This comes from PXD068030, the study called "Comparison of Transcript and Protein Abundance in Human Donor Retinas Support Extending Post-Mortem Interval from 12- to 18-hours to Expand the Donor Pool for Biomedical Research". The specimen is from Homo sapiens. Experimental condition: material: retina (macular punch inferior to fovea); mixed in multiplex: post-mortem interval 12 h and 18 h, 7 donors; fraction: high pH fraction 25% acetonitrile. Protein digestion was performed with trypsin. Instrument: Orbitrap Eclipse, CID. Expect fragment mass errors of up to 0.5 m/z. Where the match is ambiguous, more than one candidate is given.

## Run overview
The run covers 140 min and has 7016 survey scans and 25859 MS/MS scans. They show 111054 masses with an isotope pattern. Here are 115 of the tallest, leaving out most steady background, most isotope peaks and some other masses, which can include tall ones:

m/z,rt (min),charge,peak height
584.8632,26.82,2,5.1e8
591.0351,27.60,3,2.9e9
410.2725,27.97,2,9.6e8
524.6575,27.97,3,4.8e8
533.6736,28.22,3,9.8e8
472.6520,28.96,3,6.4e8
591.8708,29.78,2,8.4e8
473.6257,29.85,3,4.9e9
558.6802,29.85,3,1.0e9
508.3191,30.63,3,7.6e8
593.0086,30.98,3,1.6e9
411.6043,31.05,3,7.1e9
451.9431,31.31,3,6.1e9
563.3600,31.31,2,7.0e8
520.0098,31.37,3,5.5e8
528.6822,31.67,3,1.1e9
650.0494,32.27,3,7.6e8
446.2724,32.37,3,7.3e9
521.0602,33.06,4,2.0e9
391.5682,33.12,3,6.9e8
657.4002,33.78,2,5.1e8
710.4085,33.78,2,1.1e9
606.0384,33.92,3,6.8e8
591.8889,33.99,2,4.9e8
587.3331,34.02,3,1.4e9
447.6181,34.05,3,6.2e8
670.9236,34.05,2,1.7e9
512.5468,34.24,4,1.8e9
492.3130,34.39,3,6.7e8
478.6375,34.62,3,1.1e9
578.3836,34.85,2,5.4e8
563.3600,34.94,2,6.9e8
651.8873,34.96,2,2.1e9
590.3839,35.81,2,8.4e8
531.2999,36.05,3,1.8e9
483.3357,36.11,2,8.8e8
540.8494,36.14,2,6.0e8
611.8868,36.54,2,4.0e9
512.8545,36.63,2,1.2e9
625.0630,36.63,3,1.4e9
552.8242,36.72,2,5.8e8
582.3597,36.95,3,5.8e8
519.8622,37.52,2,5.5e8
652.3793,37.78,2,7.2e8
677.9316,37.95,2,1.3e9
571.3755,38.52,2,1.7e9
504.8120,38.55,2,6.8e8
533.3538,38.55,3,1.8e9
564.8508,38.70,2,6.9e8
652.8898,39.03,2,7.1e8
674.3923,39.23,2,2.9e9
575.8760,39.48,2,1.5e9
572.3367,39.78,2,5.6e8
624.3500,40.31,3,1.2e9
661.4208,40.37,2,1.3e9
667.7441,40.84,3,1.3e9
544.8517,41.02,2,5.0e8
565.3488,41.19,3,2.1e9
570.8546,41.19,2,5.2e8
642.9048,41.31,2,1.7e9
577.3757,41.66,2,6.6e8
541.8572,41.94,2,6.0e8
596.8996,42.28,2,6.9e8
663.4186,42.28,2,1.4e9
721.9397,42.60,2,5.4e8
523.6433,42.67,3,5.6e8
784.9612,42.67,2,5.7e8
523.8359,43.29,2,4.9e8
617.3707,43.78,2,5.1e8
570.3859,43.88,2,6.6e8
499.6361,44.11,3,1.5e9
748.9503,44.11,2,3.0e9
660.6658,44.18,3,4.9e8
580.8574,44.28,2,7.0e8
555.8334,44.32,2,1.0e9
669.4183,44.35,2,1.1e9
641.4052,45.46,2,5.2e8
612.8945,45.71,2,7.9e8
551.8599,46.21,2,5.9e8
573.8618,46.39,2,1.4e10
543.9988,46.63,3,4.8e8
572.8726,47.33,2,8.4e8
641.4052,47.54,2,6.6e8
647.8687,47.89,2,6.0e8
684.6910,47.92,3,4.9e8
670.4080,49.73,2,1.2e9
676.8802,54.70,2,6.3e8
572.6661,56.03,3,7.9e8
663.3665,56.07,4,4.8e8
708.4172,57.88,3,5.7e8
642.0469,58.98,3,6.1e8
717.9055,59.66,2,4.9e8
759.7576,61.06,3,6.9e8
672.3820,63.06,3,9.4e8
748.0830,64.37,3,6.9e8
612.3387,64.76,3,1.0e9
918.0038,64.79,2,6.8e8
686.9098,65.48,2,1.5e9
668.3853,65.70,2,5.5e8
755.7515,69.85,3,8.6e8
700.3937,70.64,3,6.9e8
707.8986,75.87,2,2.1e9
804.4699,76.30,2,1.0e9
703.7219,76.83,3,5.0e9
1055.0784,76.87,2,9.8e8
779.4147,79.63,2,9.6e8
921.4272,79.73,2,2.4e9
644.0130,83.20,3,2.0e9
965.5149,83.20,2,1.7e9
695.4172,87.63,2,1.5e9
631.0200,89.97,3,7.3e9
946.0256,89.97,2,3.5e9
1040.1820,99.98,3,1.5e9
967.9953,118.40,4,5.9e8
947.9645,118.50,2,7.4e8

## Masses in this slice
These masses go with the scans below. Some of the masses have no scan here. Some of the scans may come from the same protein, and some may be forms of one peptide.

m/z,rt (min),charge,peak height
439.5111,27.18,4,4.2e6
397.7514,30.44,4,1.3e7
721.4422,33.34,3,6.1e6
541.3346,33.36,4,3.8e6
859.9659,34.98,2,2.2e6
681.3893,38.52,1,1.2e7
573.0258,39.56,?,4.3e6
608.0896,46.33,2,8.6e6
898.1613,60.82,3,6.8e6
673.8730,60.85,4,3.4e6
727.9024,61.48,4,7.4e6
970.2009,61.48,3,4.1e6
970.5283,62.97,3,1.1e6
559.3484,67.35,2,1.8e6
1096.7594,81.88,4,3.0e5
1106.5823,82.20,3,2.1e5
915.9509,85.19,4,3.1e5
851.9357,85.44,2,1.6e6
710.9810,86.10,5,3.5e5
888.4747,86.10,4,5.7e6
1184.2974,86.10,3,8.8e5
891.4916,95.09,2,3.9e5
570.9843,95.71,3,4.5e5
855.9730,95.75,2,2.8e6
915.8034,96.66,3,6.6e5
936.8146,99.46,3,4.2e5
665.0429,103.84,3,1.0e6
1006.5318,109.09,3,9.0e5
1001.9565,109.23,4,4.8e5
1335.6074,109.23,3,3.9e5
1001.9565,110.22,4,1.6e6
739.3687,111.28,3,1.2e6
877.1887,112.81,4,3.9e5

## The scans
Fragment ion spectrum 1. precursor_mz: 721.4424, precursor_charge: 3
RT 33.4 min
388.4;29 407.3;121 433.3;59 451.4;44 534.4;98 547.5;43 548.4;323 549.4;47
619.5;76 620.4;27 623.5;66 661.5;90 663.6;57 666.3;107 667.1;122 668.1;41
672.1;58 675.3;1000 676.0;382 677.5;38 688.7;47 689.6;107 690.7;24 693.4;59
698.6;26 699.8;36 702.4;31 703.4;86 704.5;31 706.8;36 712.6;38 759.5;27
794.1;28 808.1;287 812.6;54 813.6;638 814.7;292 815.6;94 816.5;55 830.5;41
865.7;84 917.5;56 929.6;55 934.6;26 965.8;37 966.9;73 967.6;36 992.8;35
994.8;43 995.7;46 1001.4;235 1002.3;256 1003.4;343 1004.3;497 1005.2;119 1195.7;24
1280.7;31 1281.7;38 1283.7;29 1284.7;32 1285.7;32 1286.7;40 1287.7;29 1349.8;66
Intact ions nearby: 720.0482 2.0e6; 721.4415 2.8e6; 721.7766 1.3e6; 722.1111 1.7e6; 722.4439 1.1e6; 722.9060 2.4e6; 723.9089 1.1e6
Fragment annotation: 451.4 -> y1, 548.4 -> y2, 619.5 -> y3, 813.6 -> y5, 407.3 -> y5^2, 623.5 -> y6^2, 667.1 -> y7^2, 702.4 -> y8^2, 865.7 -> y11^2, 534.4 -> b2, 759.5 -> b4, 830.5 -> b5, 917.5 -> b6, 1349.8 -> b7, 675.3 -> b7^2, 808.1 -> b10^2, 698.6 -> y4-18, 549.4 -> y2 isotope, 620.4 -> y3 isotope, 814.7 -> y5 isotope
Peptide candidates:
- [TMTpro]-QTPQASK[TMTpro]PPAPK[TMTpro]: 0.99

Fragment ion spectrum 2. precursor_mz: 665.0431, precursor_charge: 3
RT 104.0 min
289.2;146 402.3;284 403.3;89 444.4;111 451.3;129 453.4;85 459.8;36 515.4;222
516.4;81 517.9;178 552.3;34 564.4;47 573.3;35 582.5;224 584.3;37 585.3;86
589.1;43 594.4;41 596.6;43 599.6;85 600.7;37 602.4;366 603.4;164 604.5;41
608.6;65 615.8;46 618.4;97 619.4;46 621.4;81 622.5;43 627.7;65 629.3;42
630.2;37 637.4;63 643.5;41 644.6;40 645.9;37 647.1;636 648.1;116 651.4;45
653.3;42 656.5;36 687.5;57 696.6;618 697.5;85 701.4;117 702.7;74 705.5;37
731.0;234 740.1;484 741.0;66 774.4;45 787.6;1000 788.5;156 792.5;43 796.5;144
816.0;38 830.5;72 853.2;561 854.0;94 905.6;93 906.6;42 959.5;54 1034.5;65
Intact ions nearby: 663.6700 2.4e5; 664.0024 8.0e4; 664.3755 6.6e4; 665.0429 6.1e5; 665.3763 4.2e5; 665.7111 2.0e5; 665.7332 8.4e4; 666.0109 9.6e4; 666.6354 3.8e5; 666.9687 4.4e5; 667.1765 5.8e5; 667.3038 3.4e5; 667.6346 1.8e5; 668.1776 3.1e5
Fragment annotation: 289.2 -> y2, 402.3 -> y3, 515.4 -> y4, 602.4 -> y5, 701.4 -> y6, 830.5 -> y7, 959.5 -> y8, 618.4 -> b3, 705.5 -> b4, 792.5 -> b5, 905.6 -> b6, 453.4 -> b6^2, 1034.5 -> b7, 517.9 -> b7^2, 582.5 -> b8^2, 647.1 -> b9^2, 696.6 -> b10^2, 740.1 -> b11^2, 796.5 -> b12^2, 853.2 -> b13^2, 584.3 -> y5-18, 585.3 -> y5-17, 573.3 -> b8-18^2, 731.0 -> b11-18^2, 787.6 -> b12-18^2, 403.3 -> y3 isotope, 516.4 -> y4 isotope, 603.4 -> y5 isotope, 619.4 -> b3 isotope, 906.6 -> b6 isotope
Peptide candidates:
- [TMTpro]-SLISSLEEEVSILNR: 0.99

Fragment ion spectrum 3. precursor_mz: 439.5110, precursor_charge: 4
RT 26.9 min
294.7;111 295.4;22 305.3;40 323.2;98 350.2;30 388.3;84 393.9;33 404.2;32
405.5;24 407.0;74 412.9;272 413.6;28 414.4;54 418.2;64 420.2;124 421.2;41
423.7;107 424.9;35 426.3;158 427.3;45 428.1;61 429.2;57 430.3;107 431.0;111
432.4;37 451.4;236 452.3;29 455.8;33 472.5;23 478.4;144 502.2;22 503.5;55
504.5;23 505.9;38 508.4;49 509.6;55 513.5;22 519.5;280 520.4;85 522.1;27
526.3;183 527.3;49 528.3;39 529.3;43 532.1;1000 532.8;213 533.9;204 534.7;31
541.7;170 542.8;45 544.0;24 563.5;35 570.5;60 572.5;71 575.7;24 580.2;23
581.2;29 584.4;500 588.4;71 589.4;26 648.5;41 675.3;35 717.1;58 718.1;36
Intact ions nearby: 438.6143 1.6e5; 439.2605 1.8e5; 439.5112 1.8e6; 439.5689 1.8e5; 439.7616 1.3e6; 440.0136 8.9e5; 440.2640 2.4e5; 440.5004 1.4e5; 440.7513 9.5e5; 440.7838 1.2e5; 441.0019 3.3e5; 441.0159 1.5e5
Fragment annotation: none made
Peptide candidates: none found

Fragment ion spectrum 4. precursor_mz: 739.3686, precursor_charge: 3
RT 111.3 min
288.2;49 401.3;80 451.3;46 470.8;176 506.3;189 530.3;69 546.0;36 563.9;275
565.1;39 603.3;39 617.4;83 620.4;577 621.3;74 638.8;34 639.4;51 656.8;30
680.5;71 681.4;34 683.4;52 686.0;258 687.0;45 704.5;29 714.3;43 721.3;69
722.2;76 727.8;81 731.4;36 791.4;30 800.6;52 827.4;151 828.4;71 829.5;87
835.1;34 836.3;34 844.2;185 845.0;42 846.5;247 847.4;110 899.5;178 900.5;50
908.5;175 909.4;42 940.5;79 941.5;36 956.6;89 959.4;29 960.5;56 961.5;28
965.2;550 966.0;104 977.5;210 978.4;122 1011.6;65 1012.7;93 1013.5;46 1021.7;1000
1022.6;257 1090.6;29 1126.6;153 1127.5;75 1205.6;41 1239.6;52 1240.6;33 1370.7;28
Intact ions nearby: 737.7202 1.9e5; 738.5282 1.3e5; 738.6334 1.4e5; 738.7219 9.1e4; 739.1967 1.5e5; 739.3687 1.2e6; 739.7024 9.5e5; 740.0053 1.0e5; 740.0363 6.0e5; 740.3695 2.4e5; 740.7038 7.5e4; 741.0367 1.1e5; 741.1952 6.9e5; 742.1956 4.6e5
Fragment annotation: 288.2 -> y2, 401.3 -> y3, 530.3 -> y4, 617.4 -> y5, 731.4 -> y6, 846.5 -> y7, 977.5 -> y8, 1090.6 -> y9, 1205.6 -> y10, 603.3 -> y10^2, 638.8 -> y11^2, 827.4 -> b4, 940.5 -> b5, 470.8 -> b5^2, 1011.6 -> b6, 506.3 -> b6^2, 1126.6 -> b7, 563.9 -> b7^2, 1239.6 -> b8, 620.4 -> b8^2, 1370.7 -> b9, 686.0 -> b9^2, 800.6 -> b11^2, 844.2 -> b12^2, 908.5 -> b13^2, 965.2 -> b14^2, 1021.7 -> b15^2, 714.3 -> y6-17, 829.5 -> y7-17, 959.4 -> y8-18, 960.5 -> y8-17, 791.4 -> b11-18^2, 899.5 -> b13-18^2, 1012.7 -> b15-18^2, 847.4 -> y7 isotope, 941.5 -> b5 isotope, 961.5 -> y8-17 isotope, 978.4 -> y8 isotope, 1127.5 -> b7 isotope, 1240.6 -> b8 isotope
Peptide candidates:
- [TMTpro]-EMDFLADLMDNSELIR: 0.99

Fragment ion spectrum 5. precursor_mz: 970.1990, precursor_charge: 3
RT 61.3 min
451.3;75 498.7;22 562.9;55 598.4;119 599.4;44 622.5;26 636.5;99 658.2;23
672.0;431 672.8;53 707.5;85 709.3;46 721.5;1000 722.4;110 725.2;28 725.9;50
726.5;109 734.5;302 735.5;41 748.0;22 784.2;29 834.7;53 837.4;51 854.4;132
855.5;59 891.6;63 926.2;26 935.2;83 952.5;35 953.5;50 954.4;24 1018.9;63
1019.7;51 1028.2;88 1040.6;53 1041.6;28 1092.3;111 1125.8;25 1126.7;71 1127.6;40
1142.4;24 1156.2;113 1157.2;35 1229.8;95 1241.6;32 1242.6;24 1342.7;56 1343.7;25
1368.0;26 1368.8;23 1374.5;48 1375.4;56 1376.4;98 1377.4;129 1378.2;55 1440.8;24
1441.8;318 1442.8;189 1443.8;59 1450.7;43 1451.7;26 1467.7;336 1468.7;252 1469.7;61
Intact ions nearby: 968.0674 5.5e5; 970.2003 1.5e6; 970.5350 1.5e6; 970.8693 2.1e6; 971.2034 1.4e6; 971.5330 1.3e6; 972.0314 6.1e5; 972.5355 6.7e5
Fragment annotation: 451.3 -> y1, 598.4 -> y2, 726.5 -> y3, 854.4 -> y4, 953.5 -> y5, 1040.6 -> y6, 1241.6 -> y8, 1467.7 -> y10, 734.5 -> y10^2, 562.9 -> b4^2, 636.5 -> b5^2, 1342.7 -> b6, 672.0 -> b6^2, 1441.8 -> b7, 721.5 -> b7^2, 834.7 -> b9^2, 891.6 -> b10^2, 935.2 -> b11^2, 1028.2 -> b13^2, 1092.3 -> b14^2, 1156.2 -> b15^2, 1229.8 -> b16^2, 837.4 -> y4-17, 1450.7 -> y10-17, 599.4 -> y2 isotope, 855.5 -> y4 isotope, 954.4 -> y5 isotope, 1041.6 -> y6 isotope, 1242.6 -> y8 isotope, 1343.7 -> b6 isotope, 1442.8 -> b7 isotope, 1451.7 -> y10-17 isotope, 1468.7 -> y10 isotope
Peptide candidates:
- [TMTpro]-EK[TMTpro]EEFAVPENSSVQQFK[TMTpro]: 0.99

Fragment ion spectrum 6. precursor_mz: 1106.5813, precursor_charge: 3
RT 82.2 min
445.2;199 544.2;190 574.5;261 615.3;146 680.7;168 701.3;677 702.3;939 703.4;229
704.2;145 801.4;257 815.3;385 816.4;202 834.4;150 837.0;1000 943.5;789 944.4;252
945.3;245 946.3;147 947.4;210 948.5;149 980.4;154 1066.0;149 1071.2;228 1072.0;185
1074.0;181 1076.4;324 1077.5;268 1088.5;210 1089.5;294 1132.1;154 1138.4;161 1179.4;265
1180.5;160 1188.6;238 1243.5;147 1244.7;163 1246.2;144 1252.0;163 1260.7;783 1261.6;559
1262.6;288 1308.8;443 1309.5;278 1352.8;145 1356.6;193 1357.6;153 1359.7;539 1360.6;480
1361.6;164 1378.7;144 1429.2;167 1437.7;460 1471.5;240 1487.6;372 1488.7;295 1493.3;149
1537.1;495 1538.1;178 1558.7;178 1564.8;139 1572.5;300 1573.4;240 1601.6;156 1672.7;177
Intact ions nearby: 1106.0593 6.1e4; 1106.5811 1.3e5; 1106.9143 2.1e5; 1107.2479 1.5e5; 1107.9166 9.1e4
Fragment annotation: 445.2 -> y4, 544.2 -> y5, 615.3 -> y6, 702.3 -> y7, 815.3 -> y8, 943.5 -> y9, 1356.6 -> y13, 1471.5 -> y14, 1558.7 -> y15, 980.4 -> y19^2, 834.4 -> b5, 947.4 -> b6, 1076.4 -> b7, 1260.7 -> b9, 1359.7 -> b10, 1487.6 -> b11, 1672.7 -> b13, 837.0 -> b13^2, 1252.0 -> b21^2, 1308.8 -> b22^2, 1437.7 -> b25^2, 1537.1 -> b27^2, 1572.5 -> b28^2, 1378.7 -> b24-18^2, 703.4 -> y7 isotope, 944.4 -> y9 isotope, 948.5 -> b6 isotope, 1077.5 -> b7 isotope, 1261.6 -> b9 isotope, 1357.6 -> y13 isotope, 1360.6 -> b10 isotope, 1488.7 -> b11 isotope
Peptide candidates:
- [TMTpro]-VQNTSLEAIVQNASSDN[Deamidated]QGIQLSAVQAAR: 0.70
- [TMTpro]-VQNTSLEAIVQNASSDNQ[Deamidated]GIQLSAVQAAR: 0.20
- [TMTpro]-VQNTSLEAIVQNASSDNQGIQ[Deamidated]LSAVQAAR: 0.10
The peaks do not settle the modification site.

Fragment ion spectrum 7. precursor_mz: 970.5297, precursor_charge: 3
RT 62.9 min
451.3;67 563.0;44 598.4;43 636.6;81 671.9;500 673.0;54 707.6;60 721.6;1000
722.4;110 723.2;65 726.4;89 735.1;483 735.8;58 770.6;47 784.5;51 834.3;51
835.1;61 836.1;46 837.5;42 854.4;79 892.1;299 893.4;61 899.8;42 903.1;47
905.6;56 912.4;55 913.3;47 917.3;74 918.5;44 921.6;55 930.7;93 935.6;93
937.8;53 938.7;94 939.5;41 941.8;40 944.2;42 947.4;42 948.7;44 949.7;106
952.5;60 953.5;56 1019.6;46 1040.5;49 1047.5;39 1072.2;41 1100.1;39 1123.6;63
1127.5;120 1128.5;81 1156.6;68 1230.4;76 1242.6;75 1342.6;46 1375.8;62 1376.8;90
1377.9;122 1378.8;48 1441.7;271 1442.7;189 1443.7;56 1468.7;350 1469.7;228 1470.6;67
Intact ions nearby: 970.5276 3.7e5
Relative to scan 5, the neutral mass is about 0.99 Da heavier. The peaks in common include that scan's b9^2, b11^2, b15^2, y1, y2, y3, y4 and y6.
Fragment annotation: 451.3 -> y1, 598.4 -> y2, 726.4 -> y3, 854.4 -> y4, 1040.5 -> y6, 1127.5 -> y7, 1242.6 -> y8, 1468.7 -> y10, 735.1 -> y10^2, 784.5 -> y11^2, 893.4 -> y13^2, 636.6 -> b5^2, 1342.6 -> b6, 671.9 -> b6^2, 1441.7 -> b7, 721.6 -> b7^2, 834.3 -> b9^2, 892.1 -> b10^2, 935.6 -> b11^2, 1156.6 -> b15^2, 1128.5 -> y7 isotope, 1442.7 -> b7 isotope, 1469.7 -> y10 isotope
Peptide candidates:
- [TMTpro]-EK[TMTpro]EEFAVPEN[Deamidated]SSVQQFK[TMTpro]: 0.95

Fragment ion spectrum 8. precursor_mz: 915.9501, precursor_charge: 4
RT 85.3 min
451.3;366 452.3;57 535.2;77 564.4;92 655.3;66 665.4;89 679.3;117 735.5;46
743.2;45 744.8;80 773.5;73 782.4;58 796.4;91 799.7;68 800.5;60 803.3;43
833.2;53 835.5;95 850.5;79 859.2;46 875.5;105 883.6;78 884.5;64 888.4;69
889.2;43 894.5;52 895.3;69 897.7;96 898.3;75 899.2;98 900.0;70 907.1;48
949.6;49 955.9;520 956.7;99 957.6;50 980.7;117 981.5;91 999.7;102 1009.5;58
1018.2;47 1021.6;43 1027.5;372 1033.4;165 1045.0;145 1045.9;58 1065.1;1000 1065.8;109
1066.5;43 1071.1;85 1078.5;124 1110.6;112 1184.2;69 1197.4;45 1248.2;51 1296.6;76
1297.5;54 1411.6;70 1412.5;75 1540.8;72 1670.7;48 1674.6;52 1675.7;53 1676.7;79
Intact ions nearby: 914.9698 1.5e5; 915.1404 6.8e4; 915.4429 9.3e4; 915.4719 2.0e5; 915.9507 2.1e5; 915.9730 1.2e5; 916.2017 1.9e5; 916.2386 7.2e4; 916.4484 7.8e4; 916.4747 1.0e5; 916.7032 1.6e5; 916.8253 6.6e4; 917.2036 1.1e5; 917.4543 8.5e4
Fragment annotation: 451.3 -> y1, 564.4 -> y2, 665.4 -> y3, 796.4 -> y4, 835.5 -> b11^2, 899.2 -> b12^2, 1009.5 -> b14^2, 1045.0 -> b15^2, 1110.6 -> b16^2, 1184.2 -> b17^2, 1248.2 -> b18^2, 1066.5 -> b6-18, 452.3 -> y1 isotope
Peptide candidates:
- [TMTpro]-ERYEDSQQEEAQYGAMFQEQLMTLK[TMTpro]: 0.99

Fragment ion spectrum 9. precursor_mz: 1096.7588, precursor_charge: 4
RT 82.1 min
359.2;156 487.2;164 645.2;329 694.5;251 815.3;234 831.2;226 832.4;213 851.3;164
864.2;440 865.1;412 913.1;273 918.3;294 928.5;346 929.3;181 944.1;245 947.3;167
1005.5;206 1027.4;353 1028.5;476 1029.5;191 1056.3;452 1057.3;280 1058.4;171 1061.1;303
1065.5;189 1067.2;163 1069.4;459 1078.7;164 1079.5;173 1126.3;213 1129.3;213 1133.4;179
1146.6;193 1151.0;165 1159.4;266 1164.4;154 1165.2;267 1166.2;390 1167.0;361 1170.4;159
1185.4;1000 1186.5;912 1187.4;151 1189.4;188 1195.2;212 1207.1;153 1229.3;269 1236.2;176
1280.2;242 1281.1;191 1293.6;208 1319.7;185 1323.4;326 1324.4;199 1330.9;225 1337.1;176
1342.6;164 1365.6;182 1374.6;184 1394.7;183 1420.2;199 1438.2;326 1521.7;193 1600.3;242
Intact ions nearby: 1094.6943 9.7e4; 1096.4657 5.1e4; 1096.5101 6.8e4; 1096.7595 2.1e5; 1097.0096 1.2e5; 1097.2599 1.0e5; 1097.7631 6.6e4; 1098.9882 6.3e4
Fragment annotation: 359.2 -> y3, 487.2 -> y4, 645.2 -> y6, 831.2 -> y8, 918.3 -> y9, 1005.5 -> y10, 1323.4 -> y14, 913.1 -> y19^2, 1027.4 -> y22^2, 1164.4 -> y24^2, 1229.3 -> y25^2, 815.3 -> b4, 928.5 -> b5, 1056.3 -> b6, 1185.4 -> b7, 1166.2 -> b17^2, 1280.2 -> b20^2, 1521.7 -> b25-18^2, 864.2 -> y18^2 or b12^2, 1028.5 -> b15^2 or a6, 1319.7 -> b21-18^2 or y27-18^2, 929.3 -> b5 isotope, 1057.3 -> b6 isotope, 1186.5 -> b7 isotope, 1324.4 -> y14 isotope
Peptide candidates:
- [TMTpro]-MYTDIQEPM[Oxidation]LNAAQEQFGGNPFASVGSSSSSGEGTQPSR isolated at M+1: 0.80

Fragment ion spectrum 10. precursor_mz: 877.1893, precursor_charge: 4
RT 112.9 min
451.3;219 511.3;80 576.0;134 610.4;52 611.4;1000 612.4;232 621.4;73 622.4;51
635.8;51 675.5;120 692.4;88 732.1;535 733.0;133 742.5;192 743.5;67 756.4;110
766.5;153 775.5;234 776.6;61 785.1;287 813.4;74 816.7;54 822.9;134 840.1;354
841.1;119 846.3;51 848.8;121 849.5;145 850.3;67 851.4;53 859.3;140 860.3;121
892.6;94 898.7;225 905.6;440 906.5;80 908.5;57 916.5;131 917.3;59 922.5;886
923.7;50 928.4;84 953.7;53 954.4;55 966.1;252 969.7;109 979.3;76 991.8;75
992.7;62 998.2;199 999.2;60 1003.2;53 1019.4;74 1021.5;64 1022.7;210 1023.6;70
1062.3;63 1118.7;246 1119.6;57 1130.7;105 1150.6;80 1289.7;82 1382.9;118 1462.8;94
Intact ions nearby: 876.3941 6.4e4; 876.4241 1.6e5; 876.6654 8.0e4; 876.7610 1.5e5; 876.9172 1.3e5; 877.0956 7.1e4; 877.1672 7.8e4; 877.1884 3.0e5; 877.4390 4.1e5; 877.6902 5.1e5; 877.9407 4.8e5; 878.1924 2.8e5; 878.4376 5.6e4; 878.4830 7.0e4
Fragment annotation: 451.3 -> y1, 611.4 -> y2, 742.5 -> y3, 813.4 -> y4, 928.4 -> y5, 635.8 -> y8^2, 692.4 -> y9^2, 756.4 -> y10^2, 785.1 -> y11^2, 979.3 -> y14^2, 1022.7 -> y15^2, 908.5 -> b5, 1021.5 -> b6, 1150.6 -> b7, 576.0 -> b7^2, 675.5 -> b9^2, 1462.8 -> b10, 732.1 -> b10^2, 775.5 -> b11^2, 969.7 -> b14^2, 998.2 -> b15^2, 1062.3 -> b16^2, 1118.7 -> b17^2, 1289.7 -> b20^2, 1382.9 -> b22^2, 840.1 -> b12-18^2 or y12-18^2, 848.8 -> y12^2 or b12^2, 905.6 -> y13^2 or b13^2, 612.4 -> y2 isotope, 743.5 -> y3 isotope
Peptide candidates:
- [TMTpro]-ESEEELEAQISFLQGQLNDLDAMC[Carbamidomethyl]K[TMTpro]: 0.99

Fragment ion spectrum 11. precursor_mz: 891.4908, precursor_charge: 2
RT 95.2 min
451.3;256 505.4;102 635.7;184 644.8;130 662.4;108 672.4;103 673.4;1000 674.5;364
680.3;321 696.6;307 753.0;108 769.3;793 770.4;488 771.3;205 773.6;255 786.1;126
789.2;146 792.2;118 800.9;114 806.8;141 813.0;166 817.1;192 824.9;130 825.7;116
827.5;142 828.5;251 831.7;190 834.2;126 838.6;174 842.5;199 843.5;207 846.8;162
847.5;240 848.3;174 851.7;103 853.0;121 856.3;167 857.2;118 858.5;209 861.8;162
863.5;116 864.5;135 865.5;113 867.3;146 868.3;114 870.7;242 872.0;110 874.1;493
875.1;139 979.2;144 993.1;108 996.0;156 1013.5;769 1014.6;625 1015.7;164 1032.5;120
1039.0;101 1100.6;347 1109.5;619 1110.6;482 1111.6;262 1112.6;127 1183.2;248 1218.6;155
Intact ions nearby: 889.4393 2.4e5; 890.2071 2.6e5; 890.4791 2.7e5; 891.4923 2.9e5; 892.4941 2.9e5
Fragment annotation: 672.4 -> y6, 769.3 -> y7, 1109.5 -> y10, 673.4 -> b4, 1013.5 -> b7, 674.5 -> b4 isotope, 1014.6 -> b7 isotope
Peptide candidates:
- [TMTpro]-LAALPENPPAIDWA: 0.55

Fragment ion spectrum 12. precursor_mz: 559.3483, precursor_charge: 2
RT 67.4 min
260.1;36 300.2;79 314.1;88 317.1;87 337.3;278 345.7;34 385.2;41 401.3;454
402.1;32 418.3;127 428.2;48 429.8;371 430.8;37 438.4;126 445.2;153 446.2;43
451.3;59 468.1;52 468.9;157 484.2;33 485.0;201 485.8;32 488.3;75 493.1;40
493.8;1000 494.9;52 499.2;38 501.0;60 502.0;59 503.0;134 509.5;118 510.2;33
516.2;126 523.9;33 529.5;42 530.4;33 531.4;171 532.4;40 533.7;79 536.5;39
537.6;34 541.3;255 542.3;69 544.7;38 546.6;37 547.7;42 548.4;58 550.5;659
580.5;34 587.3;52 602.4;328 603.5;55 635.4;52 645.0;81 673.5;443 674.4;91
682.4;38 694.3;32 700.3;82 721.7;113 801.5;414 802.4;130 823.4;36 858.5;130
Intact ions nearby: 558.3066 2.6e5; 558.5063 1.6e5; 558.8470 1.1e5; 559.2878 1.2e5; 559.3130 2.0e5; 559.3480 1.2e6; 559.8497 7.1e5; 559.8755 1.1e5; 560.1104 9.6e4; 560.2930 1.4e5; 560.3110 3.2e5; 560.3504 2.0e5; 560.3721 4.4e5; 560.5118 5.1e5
Fragment annotation: 260.1 -> y2, 317.1 -> y3, 445.2 -> y4, 516.2 -> y5, 587.3 -> y6, 700.3 -> y7, 418.3 -> b1, 531.4 -> b2, 602.4 -> b3, 673.5 -> b4, 801.5 -> b5, 858.5 -> b6, 300.2 -> y3-17, 428.2 -> y4-17, 499.2 -> y5-17, 550.5 -> parent-18^2, 446.2 -> y4 isotope, 532.4 -> b2 isotope, 603.5 -> b3 isotope, 674.4 -> b4 isotope, 802.4 -> b5 isotope
Peptide candidates:
- [TMTpro]-ILAAQGQL: 0.99

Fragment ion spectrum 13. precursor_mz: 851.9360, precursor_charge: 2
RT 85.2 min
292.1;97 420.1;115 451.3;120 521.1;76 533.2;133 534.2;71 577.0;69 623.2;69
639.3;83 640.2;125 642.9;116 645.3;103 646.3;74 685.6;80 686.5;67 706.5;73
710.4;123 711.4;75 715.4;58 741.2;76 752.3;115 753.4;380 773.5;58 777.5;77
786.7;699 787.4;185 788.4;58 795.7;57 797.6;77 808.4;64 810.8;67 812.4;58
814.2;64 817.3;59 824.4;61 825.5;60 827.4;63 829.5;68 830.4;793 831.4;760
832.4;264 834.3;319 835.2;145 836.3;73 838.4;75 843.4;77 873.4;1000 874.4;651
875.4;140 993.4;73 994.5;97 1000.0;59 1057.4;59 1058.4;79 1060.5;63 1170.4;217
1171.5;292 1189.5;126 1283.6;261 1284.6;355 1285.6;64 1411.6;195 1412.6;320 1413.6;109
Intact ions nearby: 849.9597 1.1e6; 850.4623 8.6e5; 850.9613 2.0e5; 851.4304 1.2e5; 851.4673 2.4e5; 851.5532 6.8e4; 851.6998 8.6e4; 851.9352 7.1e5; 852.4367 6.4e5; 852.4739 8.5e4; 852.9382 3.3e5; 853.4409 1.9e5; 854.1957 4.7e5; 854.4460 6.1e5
Fragment annotation: 292.1 -> y2, 420.1 -> y3, 533.2 -> y4, 646.3 -> y5, 830.4 -> y7, 993.4 -> y8, 623.2 -> b4, 710.4 -> b5, 873.4 -> b6, 1057.4 -> b8, 1170.4 -> b9, 1283.6 -> b10, 1411.6 -> b11, 715.4 -> y6-18, 812.4 -> y7-18, 451.3 -> a2, 874.4 -> b6 isotope
Peptide candidates:
- [TMTpro]-SSGSSYPSLLQC[Carbamidomethyl]L: 0.99

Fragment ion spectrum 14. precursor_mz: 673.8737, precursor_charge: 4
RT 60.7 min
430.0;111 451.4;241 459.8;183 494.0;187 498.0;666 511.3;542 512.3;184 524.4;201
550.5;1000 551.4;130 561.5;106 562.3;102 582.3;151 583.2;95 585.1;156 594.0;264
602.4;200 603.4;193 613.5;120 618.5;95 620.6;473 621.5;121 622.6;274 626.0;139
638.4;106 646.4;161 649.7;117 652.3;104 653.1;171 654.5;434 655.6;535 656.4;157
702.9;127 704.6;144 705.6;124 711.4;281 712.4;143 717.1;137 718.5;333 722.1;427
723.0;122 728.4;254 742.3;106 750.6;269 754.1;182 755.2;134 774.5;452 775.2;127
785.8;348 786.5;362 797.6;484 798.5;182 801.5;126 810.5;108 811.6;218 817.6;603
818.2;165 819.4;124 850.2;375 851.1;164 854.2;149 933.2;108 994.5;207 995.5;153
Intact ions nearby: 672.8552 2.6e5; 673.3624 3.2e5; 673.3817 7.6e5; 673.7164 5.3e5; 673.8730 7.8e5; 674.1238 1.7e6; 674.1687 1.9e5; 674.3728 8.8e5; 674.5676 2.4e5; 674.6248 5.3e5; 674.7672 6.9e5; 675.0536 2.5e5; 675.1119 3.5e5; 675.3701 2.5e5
Fragment annotation: 511.3 -> y5, 582.3 -> y6, 711.4 -> y7, 810.5 -> y8, 994.5 -> y10, 498.0 -> y10^2, 626.0 -> y13^2, 654.5 -> y14^2, 718.5 -> y15^2, 754.1 -> y16^2, 797.6 -> y17^2, 854.2 -> y18^2, 602.4 -> b3, 801.5 -> b5, 722.1 -> b12^2, 750.6 -> b13^2, 785.8 -> b14^2, 850.2 -> b15^2, 512.3 -> y5 isotope, 712.4 -> y7 isotope, 995.5 -> y10 isotope
Peptide candidates:
- [TMTpro]-ILAAQGQLSAQGGAQPSVEAPAAPR: 0.99

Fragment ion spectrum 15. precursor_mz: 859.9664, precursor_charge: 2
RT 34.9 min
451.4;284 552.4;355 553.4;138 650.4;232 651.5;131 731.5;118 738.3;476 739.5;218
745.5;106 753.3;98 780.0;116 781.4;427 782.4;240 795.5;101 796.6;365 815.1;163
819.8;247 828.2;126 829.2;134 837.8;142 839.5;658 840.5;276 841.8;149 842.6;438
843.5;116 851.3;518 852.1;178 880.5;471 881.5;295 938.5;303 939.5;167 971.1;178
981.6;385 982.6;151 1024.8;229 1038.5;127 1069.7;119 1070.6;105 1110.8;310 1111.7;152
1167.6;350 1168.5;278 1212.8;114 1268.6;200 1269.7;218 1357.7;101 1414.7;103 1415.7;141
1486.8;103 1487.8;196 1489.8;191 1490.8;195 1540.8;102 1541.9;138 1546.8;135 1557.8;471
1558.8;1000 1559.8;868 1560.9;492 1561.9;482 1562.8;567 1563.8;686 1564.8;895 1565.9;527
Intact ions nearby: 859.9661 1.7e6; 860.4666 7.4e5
Fragment annotation: 451.4 -> y1, 552.4 -> y2, 738.3 -> y4, 839.5 -> y5, 938.5 -> y6, 1069.7 -> y7, 1357.7 -> y10, 650.4 -> b4, 781.4 -> b5, 880.5 -> b6, 981.6 -> b7, 1038.5 -> b8, 1167.6 -> b9, 1268.6 -> b10, 851.3 -> parent-18^2, 553.4 -> y2 isotope, 651.5 -> b4 isotope, 739.5 -> y4 isotope, 782.4 -> b5 isotope, 840.5 -> y5 isotope, 881.5 -> b6 isotope, 939.5 -> y6 isotope, 982.6 -> b7 isotope, 1168.5 -> b9 isotope
Peptide candidates:
- [TMTpro]-GSSNMVTGETK[TMTpro]: 0.99

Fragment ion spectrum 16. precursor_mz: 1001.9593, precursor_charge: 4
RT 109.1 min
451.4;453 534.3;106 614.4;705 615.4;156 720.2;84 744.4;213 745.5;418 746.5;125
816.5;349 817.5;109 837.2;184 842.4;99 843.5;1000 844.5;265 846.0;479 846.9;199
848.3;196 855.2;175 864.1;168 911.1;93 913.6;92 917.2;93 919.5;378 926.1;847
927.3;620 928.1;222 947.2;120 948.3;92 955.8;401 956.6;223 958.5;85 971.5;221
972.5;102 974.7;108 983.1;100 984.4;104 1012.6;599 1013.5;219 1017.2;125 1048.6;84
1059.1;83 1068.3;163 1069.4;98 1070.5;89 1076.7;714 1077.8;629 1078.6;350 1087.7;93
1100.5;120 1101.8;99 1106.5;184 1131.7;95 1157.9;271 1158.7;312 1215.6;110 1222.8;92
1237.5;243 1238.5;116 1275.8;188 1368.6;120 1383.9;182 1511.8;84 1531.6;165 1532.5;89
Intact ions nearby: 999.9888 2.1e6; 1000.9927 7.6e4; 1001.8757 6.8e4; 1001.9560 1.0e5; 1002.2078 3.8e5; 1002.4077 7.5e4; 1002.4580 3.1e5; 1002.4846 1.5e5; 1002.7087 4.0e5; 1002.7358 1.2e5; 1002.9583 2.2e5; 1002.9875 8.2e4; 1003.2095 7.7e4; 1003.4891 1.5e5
Fragment annotation: 451.4 -> y1, 614.4 -> y2, 745.5 -> y3, 816.5 -> y4, 974.7 -> y6, 926.1 -> y13^2, 1076.7 -> y16^2, 1222.8 -> y18^2, 534.3 -> b2, 744.4 -> b4, 843.5 -> b5, 971.5 -> b6, 1100.5 -> b7, 1215.6 -> b8, 955.8 -> b14^2, 1012.6 -> b15^2, 846.0 -> y12^2 or b12^2, 1157.9 -> b17^2 or y17^2, 615.4 -> y2 isotope, 746.5 -> y3 isotope, 817.5 -> y4 isotope, 844.5 -> b5 isotope, 972.5 -> b6 isotope
Peptide candidates:
- [TMTpro]-NDPLVQEN[Deamidated]GC[Carbamidomethyl]EEYGIMC[Carbamidomethyl]PMEEVMSAAMYK[TMTpro]: 0.85

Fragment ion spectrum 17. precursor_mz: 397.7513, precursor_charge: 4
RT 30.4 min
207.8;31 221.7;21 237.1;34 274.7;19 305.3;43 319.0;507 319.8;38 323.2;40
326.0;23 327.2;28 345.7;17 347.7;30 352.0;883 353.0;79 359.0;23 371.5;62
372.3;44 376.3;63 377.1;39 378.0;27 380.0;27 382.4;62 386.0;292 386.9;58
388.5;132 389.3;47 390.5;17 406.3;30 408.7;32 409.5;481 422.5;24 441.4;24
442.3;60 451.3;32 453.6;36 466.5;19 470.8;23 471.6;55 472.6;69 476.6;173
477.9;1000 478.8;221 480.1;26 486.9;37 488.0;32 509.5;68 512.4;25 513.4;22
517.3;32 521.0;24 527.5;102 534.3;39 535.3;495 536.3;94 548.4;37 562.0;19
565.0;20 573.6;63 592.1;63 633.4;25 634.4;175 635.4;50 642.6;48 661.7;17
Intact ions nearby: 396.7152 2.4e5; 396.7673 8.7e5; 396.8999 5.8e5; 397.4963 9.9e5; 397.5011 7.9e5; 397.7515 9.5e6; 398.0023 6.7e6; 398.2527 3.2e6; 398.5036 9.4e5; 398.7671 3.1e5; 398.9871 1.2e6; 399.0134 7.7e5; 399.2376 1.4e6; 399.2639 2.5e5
Fragment annotation: 451.3 -> y1, 548.4 -> y2, 409.5 -> y4^2, 477.9 -> y5^2, 319.0 -> y5^3, 527.5 -> y6^2, 352.0 -> y6^3, 406.3 -> b1, 535.3 -> b2, 634.4 -> b3, 386.0 -> b4^2, 536.3 -> b2 isotope, 635.4 -> b3 isotope
Peptide candidates:
- [TMTpro]-TEVHIRPK[TMTpro]: 0.99

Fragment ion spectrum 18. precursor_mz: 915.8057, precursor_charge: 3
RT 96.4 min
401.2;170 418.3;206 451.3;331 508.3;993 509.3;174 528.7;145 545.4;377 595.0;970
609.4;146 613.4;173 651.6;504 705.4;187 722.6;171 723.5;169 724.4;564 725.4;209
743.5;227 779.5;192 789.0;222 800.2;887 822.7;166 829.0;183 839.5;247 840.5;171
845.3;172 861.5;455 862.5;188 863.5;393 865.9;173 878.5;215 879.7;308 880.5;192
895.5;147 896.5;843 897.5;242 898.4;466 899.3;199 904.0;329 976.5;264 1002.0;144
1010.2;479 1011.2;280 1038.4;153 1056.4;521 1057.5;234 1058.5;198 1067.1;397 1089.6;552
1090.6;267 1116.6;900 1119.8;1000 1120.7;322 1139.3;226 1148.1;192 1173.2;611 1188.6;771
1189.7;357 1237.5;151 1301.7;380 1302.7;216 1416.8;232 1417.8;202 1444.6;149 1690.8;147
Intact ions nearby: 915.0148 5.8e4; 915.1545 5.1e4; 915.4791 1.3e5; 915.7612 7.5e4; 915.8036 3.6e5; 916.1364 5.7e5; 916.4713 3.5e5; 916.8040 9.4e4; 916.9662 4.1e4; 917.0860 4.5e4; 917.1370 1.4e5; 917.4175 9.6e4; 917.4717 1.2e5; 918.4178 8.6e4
Fragment annotation: 451.3 -> y1, 508.3 -> y2, 609.4 -> y3, 724.4 -> y4, 839.5 -> y5, 896.5 -> y6, 1056.4 -> y7, 528.7 -> y7^2, 1444.6 -> y10, 722.6 -> y10^2, 779.5 -> y11^2, 829.0 -> y12^2, 418.3 -> b1, 705.4 -> b4, 861.5 -> b6, 976.5 -> b7, 1089.6 -> b8, 545.4 -> b8^2, 1188.6 -> b9, 595.0 -> b9^2, 1301.7 -> b10, 651.6 -> b10^2, 1416.8 -> b11, 789.0 -> b12^2, 1119.8 -> b18^2, 1148.1 -> b19^2, 878.5 -> y6-18, 1038.4 -> y7-18, 509.3 -> y2 isotope, 725.4 -> y4 isotope, 840.5 -> y5 isotope, 862.5 -> b6 isotope, 897.5 -> y6 isotope, 1057.5 -> y7 isotope, 1090.6 -> b8 isotope, 1189.7 -> b9 isotope, 1302.7 -> b10 isotope, 1417.8 -> b11 isotope
Peptide candidates:
- [TMTpro]-ISAEGVDIVLDC[Carbamidomethyl]LC[Carbamidomethyl]GDN[Deamidated]TGK[TMTpro]: 0.98

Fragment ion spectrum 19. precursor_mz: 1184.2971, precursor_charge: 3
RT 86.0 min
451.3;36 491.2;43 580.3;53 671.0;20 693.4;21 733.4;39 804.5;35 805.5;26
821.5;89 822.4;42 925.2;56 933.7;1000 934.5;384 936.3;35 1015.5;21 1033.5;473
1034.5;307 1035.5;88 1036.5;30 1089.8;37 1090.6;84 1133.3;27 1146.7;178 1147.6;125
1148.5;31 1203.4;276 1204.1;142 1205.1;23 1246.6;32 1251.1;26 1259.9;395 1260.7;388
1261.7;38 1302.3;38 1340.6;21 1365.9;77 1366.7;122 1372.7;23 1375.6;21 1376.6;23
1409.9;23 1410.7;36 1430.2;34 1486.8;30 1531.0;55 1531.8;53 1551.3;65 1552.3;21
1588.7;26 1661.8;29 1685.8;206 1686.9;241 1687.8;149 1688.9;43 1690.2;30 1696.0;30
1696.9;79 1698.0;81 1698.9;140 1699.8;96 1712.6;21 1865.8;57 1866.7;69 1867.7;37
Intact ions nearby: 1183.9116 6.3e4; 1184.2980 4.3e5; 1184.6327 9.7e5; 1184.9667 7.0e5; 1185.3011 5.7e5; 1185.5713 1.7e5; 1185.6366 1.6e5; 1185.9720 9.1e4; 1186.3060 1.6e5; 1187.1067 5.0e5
Fragment annotation: 451.3 -> y1, 580.3 -> y2, 693.4 -> y3, 821.5 -> y4, 1033.5 -> y6, 1372.7 -> y9, 1685.8 -> y12, 1366.7 -> y21^2, 1409.9 -> y22^2, 1531.0 -> y24^2, 491.2 -> b2, 733.4 -> b4, 1865.8 -> b14, 933.7 -> b14^2, 1203.4 -> b19^2, 804.5 -> y4-17, 1015.5 -> y6-18, 1146.7 -> y7 or b18^2, 1259.9 -> b20^2 or y8, 822.4 -> y4 isotope, 1034.5 -> y6 isotope, 1686.9 -> y12 isotope, 1866.7 -> b14 isotope
Peptide candidates:
- [TMTpro]-ADLESESFRPNLSDPSELLLPDQIEK[TMTpro]: 0.99

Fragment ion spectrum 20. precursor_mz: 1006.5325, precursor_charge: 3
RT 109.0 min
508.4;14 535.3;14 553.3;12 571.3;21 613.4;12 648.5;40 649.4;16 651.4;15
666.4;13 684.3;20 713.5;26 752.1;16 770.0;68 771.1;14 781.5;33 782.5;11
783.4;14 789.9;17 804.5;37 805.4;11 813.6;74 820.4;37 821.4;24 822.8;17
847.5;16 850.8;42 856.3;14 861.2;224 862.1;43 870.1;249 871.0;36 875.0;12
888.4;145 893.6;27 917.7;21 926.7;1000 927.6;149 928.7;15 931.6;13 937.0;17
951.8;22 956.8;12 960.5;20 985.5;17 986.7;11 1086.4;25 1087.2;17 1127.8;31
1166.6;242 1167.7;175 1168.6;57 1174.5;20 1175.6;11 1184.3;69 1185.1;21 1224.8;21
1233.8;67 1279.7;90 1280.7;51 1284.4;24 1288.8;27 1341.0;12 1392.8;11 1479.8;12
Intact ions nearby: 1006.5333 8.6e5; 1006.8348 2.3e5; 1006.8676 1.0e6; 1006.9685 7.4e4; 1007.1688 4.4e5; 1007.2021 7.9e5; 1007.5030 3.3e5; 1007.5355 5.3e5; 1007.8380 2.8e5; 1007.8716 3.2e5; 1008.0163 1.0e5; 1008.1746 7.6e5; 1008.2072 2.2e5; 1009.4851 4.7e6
Fragment annotation: 1166.6 -> y11, 1279.7 -> y12, 713.5 -> b10^2, 770.0 -> b11^2, 813.6 -> b12^2, 870.1 -> b13^2, 926.7 -> b14^2, 1127.8 -> b18^2, 1184.3 -> b19^2, 1233.8 -> b20^2, 1284.4 -> b21^2, 888.4 -> y9-18, 804.5 -> b12-18^2, 861.2 -> b13-18^2, 1224.8 -> b20-18^2, 1280.7 -> y12 isotope
Peptide candidates:
- [TMTpro]-HPGVTEQNEELSILYPAAIVTIDGF: 0.99

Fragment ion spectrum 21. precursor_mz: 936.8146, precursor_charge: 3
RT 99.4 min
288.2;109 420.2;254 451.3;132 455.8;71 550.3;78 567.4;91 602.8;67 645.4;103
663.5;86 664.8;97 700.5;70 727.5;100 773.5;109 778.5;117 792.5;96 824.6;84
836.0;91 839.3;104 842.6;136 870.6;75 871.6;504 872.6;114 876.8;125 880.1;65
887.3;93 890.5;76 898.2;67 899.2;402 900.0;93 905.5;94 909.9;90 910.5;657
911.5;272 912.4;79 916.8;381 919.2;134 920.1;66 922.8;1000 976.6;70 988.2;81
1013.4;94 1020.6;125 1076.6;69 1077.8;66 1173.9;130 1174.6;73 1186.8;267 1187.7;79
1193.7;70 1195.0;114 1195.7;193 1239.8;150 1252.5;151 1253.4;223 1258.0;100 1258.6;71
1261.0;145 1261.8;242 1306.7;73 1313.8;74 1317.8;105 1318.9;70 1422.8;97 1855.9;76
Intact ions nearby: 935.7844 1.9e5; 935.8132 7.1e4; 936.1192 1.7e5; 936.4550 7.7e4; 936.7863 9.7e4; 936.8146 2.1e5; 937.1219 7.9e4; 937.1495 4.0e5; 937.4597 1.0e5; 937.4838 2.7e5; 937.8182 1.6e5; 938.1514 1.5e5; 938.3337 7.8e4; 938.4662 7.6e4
Fragment annotation: 288.2 -> y2, 645.4 -> y5, 773.5 -> y6, 910.5 -> y7, 455.8 -> y7^2, 664.8 -> y10^2, 916.8 -> y15^2, 420.2 -> b1, 727.5 -> b4, 890.5 -> b5, 1076.6 -> b7, 567.4 -> b8^2, 871.6 -> b13^2, 1261.0 -> b19^2, 1317.8 -> b20^2, 1195.0 -> y20^2 or b18-18^2, 1252.5 -> b19-18^2 or b19-17^2, 911.5 -> y7 isotope
Peptide candidates:
- [TMTpro]-DPPIYSVGAFEN[Deamidated]FRHQLEDLR: 0.75
- [TMTpro]-DPPIYSVGAFENFR[Deamidated]HQLEDLR: 0.10
The peaks do not settle the modification site.

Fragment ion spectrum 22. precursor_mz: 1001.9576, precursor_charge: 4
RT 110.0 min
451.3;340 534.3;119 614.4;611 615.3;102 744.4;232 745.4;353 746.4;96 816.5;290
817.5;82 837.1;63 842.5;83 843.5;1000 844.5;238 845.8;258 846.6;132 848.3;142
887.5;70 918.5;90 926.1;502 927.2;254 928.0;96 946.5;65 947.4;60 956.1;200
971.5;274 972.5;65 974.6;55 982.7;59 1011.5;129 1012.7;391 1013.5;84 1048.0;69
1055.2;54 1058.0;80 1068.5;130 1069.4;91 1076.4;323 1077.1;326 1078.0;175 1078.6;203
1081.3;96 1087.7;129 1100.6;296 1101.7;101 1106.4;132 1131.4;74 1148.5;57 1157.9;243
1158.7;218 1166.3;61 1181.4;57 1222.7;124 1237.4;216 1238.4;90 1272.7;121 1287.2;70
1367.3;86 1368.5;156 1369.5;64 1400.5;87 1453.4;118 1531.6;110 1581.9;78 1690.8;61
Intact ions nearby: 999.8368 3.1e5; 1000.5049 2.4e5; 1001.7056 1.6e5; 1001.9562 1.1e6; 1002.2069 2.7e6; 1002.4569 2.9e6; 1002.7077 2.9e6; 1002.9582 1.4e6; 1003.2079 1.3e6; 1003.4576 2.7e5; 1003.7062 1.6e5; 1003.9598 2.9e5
Same precursor as scan 16. The peaks in common include scan 16's y1, y2, y3, y4, y6, y13^2, y16^2 and y18^2.
Fragment annotation: 451.3 -> y1, 614.4 -> y2, 745.4 -> y3, 816.5 -> y4, 887.5 -> y5, 974.6 -> y6, 926.1 -> y13^2, 1048.0 -> y15^2, 1076.4 -> y16^2, 1222.7 -> y18^2, 1287.2 -> y19^2, 1367.3 -> y20^2, 1453.4 -> y22^2, 1581.9 -> y24^2, 534.3 -> b2, 744.4 -> b4, 843.5 -> b5, 971.5 -> b6, 1100.6 -> b7, 1272.7 -> b9, 956.1 -> b14^2, 1012.7 -> b15^2, 982.7 -> y14-18^2, 1157.9 -> b17^2 or y17^2, 615.3 -> y2 isotope, 746.4 -> y3 isotope, 817.5 -> y4 isotope, 844.5 -> b5 isotope, 972.5 -> b6 isotope, 1101.7 -> b7 isotope
Peptide candidates:
- [TMTpro]-NDPLVQEN[Deamidated]GC[Carbamidomethyl]EEYGIMC[Carbamidomethyl]PMEEVMSAAMYK[TMTpro]: 0.90

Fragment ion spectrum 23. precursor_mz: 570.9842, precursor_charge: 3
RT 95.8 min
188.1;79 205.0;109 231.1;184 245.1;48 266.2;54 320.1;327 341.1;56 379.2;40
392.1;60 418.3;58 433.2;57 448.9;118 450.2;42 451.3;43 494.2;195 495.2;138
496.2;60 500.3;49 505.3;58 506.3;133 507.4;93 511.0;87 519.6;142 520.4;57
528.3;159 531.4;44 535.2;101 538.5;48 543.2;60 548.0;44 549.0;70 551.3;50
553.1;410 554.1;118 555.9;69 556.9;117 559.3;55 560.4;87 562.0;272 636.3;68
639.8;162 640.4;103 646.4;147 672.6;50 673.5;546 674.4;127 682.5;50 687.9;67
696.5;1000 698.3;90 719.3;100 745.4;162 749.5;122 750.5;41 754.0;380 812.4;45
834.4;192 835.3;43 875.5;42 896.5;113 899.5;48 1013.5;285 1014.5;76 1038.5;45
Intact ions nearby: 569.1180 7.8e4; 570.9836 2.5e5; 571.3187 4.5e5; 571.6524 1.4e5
Fragment annotation: 205.0 -> y1, 320.1 -> y2, 433.2 -> y3, 698.3 -> y6, 812.4 -> y7, 1038.5 -> y9, 418.3 -> b1, 560.4 -> b3, 673.5 -> b4, 899.5 -> b6, 1013.5 -> b7, 555.9 -> b8^2, 639.8 -> b10^2, 696.5 -> b11^2, 754.0 -> b12^2, 674.4 -> b4 isotope, 1014.5 -> b7 isotope
Peptide candidates:
- [TMTpro]-LAALPENPPAIDW: 0.99

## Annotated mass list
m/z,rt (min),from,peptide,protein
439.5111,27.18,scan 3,unlabelled,-
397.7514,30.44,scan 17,[TMTpro]-TEVHIRPK[TMTpro],LAP3
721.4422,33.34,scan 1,[TMTpro]-QTPQASK[TMTpro]PPAPK[TMTpro],OXR1
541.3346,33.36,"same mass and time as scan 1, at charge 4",[TMTpro]-QTPQASK[TMTpro]PPAPK[TMTpro],OXR1
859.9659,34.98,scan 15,[TMTpro]-GSSNMVTGETK[TMTpro],VAT1L
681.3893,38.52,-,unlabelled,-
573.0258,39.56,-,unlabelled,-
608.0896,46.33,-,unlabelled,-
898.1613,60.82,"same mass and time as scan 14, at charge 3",[TMTpro]-ILAAQGQLSAQGGAQPSVEAPAAPR,SLC25A22
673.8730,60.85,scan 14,[TMTpro]-ILAAQGQLSAQGGAQPSVEAPAAPR,SLC25A22
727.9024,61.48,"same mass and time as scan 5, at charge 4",[TMTpro]-EK[TMTpro]EEFAVPENSSVQQFK[TMTpro],UBQLN2 (or a close relative)
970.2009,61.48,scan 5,[TMTpro]-EK[TMTpro]EEFAVPENSSVQQFK[TMTpro],UBQLN2 (or a close relative)
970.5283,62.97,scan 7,[TMTpro]-EK[TMTpro]EEFAVPEN[Deamidated]SSVQQFK[TMTpro],UBQLN2 (or a close relative)
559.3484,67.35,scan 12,[TMTpro]-ILAAQGQL,SLC25A22
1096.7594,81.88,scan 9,[TMTpro]-MYTDIQEPM[Oxidation]LNAAQEQFGGNPFASVGSSSSSGEGTQPSR isolated at M+1 (uncertain),"UBQLN2, if the peptide is right"
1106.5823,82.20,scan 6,[TMTpro]-VQNTSLEAIVQNASSDN[Deamidated]QGIQLSAVQAAR (site uncertain),KPNA4
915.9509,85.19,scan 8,[TMTpro]-ERYEDSQQEEAQYGAMFQEQLMTLK[TMTpro],NUMA1
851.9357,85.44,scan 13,[TMTpro]-SSGSSYPSLLQC[Carbamidomethyl]L,"Trypsin (P00761) of Sus scrofa, a contaminant"
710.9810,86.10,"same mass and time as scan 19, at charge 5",[TMTpro]-ADLESESFRPNLSDPSELLLPDQIEK[TMTpro],OXR1
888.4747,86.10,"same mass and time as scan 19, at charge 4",[TMTpro]-ADLESESFRPNLSDPSELLLPDQIEK[TMTpro],OXR1
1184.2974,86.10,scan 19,[TMTpro]-ADLESESFRPNLSDPSELLLPDQIEK[TMTpro],OXR1
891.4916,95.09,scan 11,[TMTpro]-LAALPENPPAIDWA (uncertain),"ATP5PD, if the peptide is right"
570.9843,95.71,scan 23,[TMTpro]-LAALPENPPAIDW,ATP5PD
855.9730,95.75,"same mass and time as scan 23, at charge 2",[TMTpro]-LAALPENPPAIDW,ATP5PD
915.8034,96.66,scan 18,[TMTpro]-ISAEGVDIVLDC[Carbamidomethyl]LC[Carbamidomethyl]GDN[Deamidated]TGK[TMTpro],VAT1L
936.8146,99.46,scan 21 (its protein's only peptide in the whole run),[TMTpro]-DPPIYSVGAFEN[Deamidated]FRHQLEDLR (site uncertain),RBM12B (rests on one peptide)
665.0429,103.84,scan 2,[TMTpro]-SLISSLEEEVSILNR,NUMA1
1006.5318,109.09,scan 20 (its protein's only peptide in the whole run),[TMTpro]-HPGVTEQNEELSILYPAAIVTIDGF,RAB3GAP2 (rests on one peptide)
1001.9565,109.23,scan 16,[TMTpro]-NDPLVQEN[Deamidated]GC[Carbamidomethyl]EEYGIMC[Carbamidomethyl]PMEEVMSAAMYK[TMTpro],OXR1
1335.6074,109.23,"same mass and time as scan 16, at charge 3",[TMTpro]-NDPLVQEN[Deamidated]GC[Carbamidomethyl]EEYGIMC[Carbamidomethyl]PMEEVMSAAMYK[TMTpro],OXR1
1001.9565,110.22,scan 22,[TMTpro]-NDPLVQEN[Deamidated]GC[Carbamidomethyl]EEYGIMC[Carbamidomethyl]PMEEVMSAAMYK[TMTpro],OXR1
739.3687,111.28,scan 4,[TMTpro]-EMDFLADLMDNSELIR,EFTUD2
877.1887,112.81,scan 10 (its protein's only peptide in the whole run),[TMTpro]-ESEEELEAQISFLQGQLNDLDAMC[Carbamidomethyl]K[TMTpro],TBC1D5 (rests on one peptide)

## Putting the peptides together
- Scans 1, 16, 19 and 22: 3 peptides of Oxidation resistance protein 1 (OXR1, Q8N573). These scans cover residues 33-44, 247-275 and 697-722 of its 874 residues.
- Scans 2 and 8: 2 peptides of Nuclear mitotic apparatus protein 1 (NUMA1, Q14980). These scans cover residues 815-839 and 1225-1239 of its 2115 residues.
- Scans 12 and 14: 2 peptides of Mitochondrial glutamate carrier 1 (SLC25A22, Q9H936). These scans cover residues 143-167 of its 323 residues.
- Scans 15 and 18: 2 peptides of Synaptic vesicle membrane protein VAT-1 homolog-like (VAT1L, Q9HCJ6). These scans cover residues 242-261 and 276-286 of its 419 residues.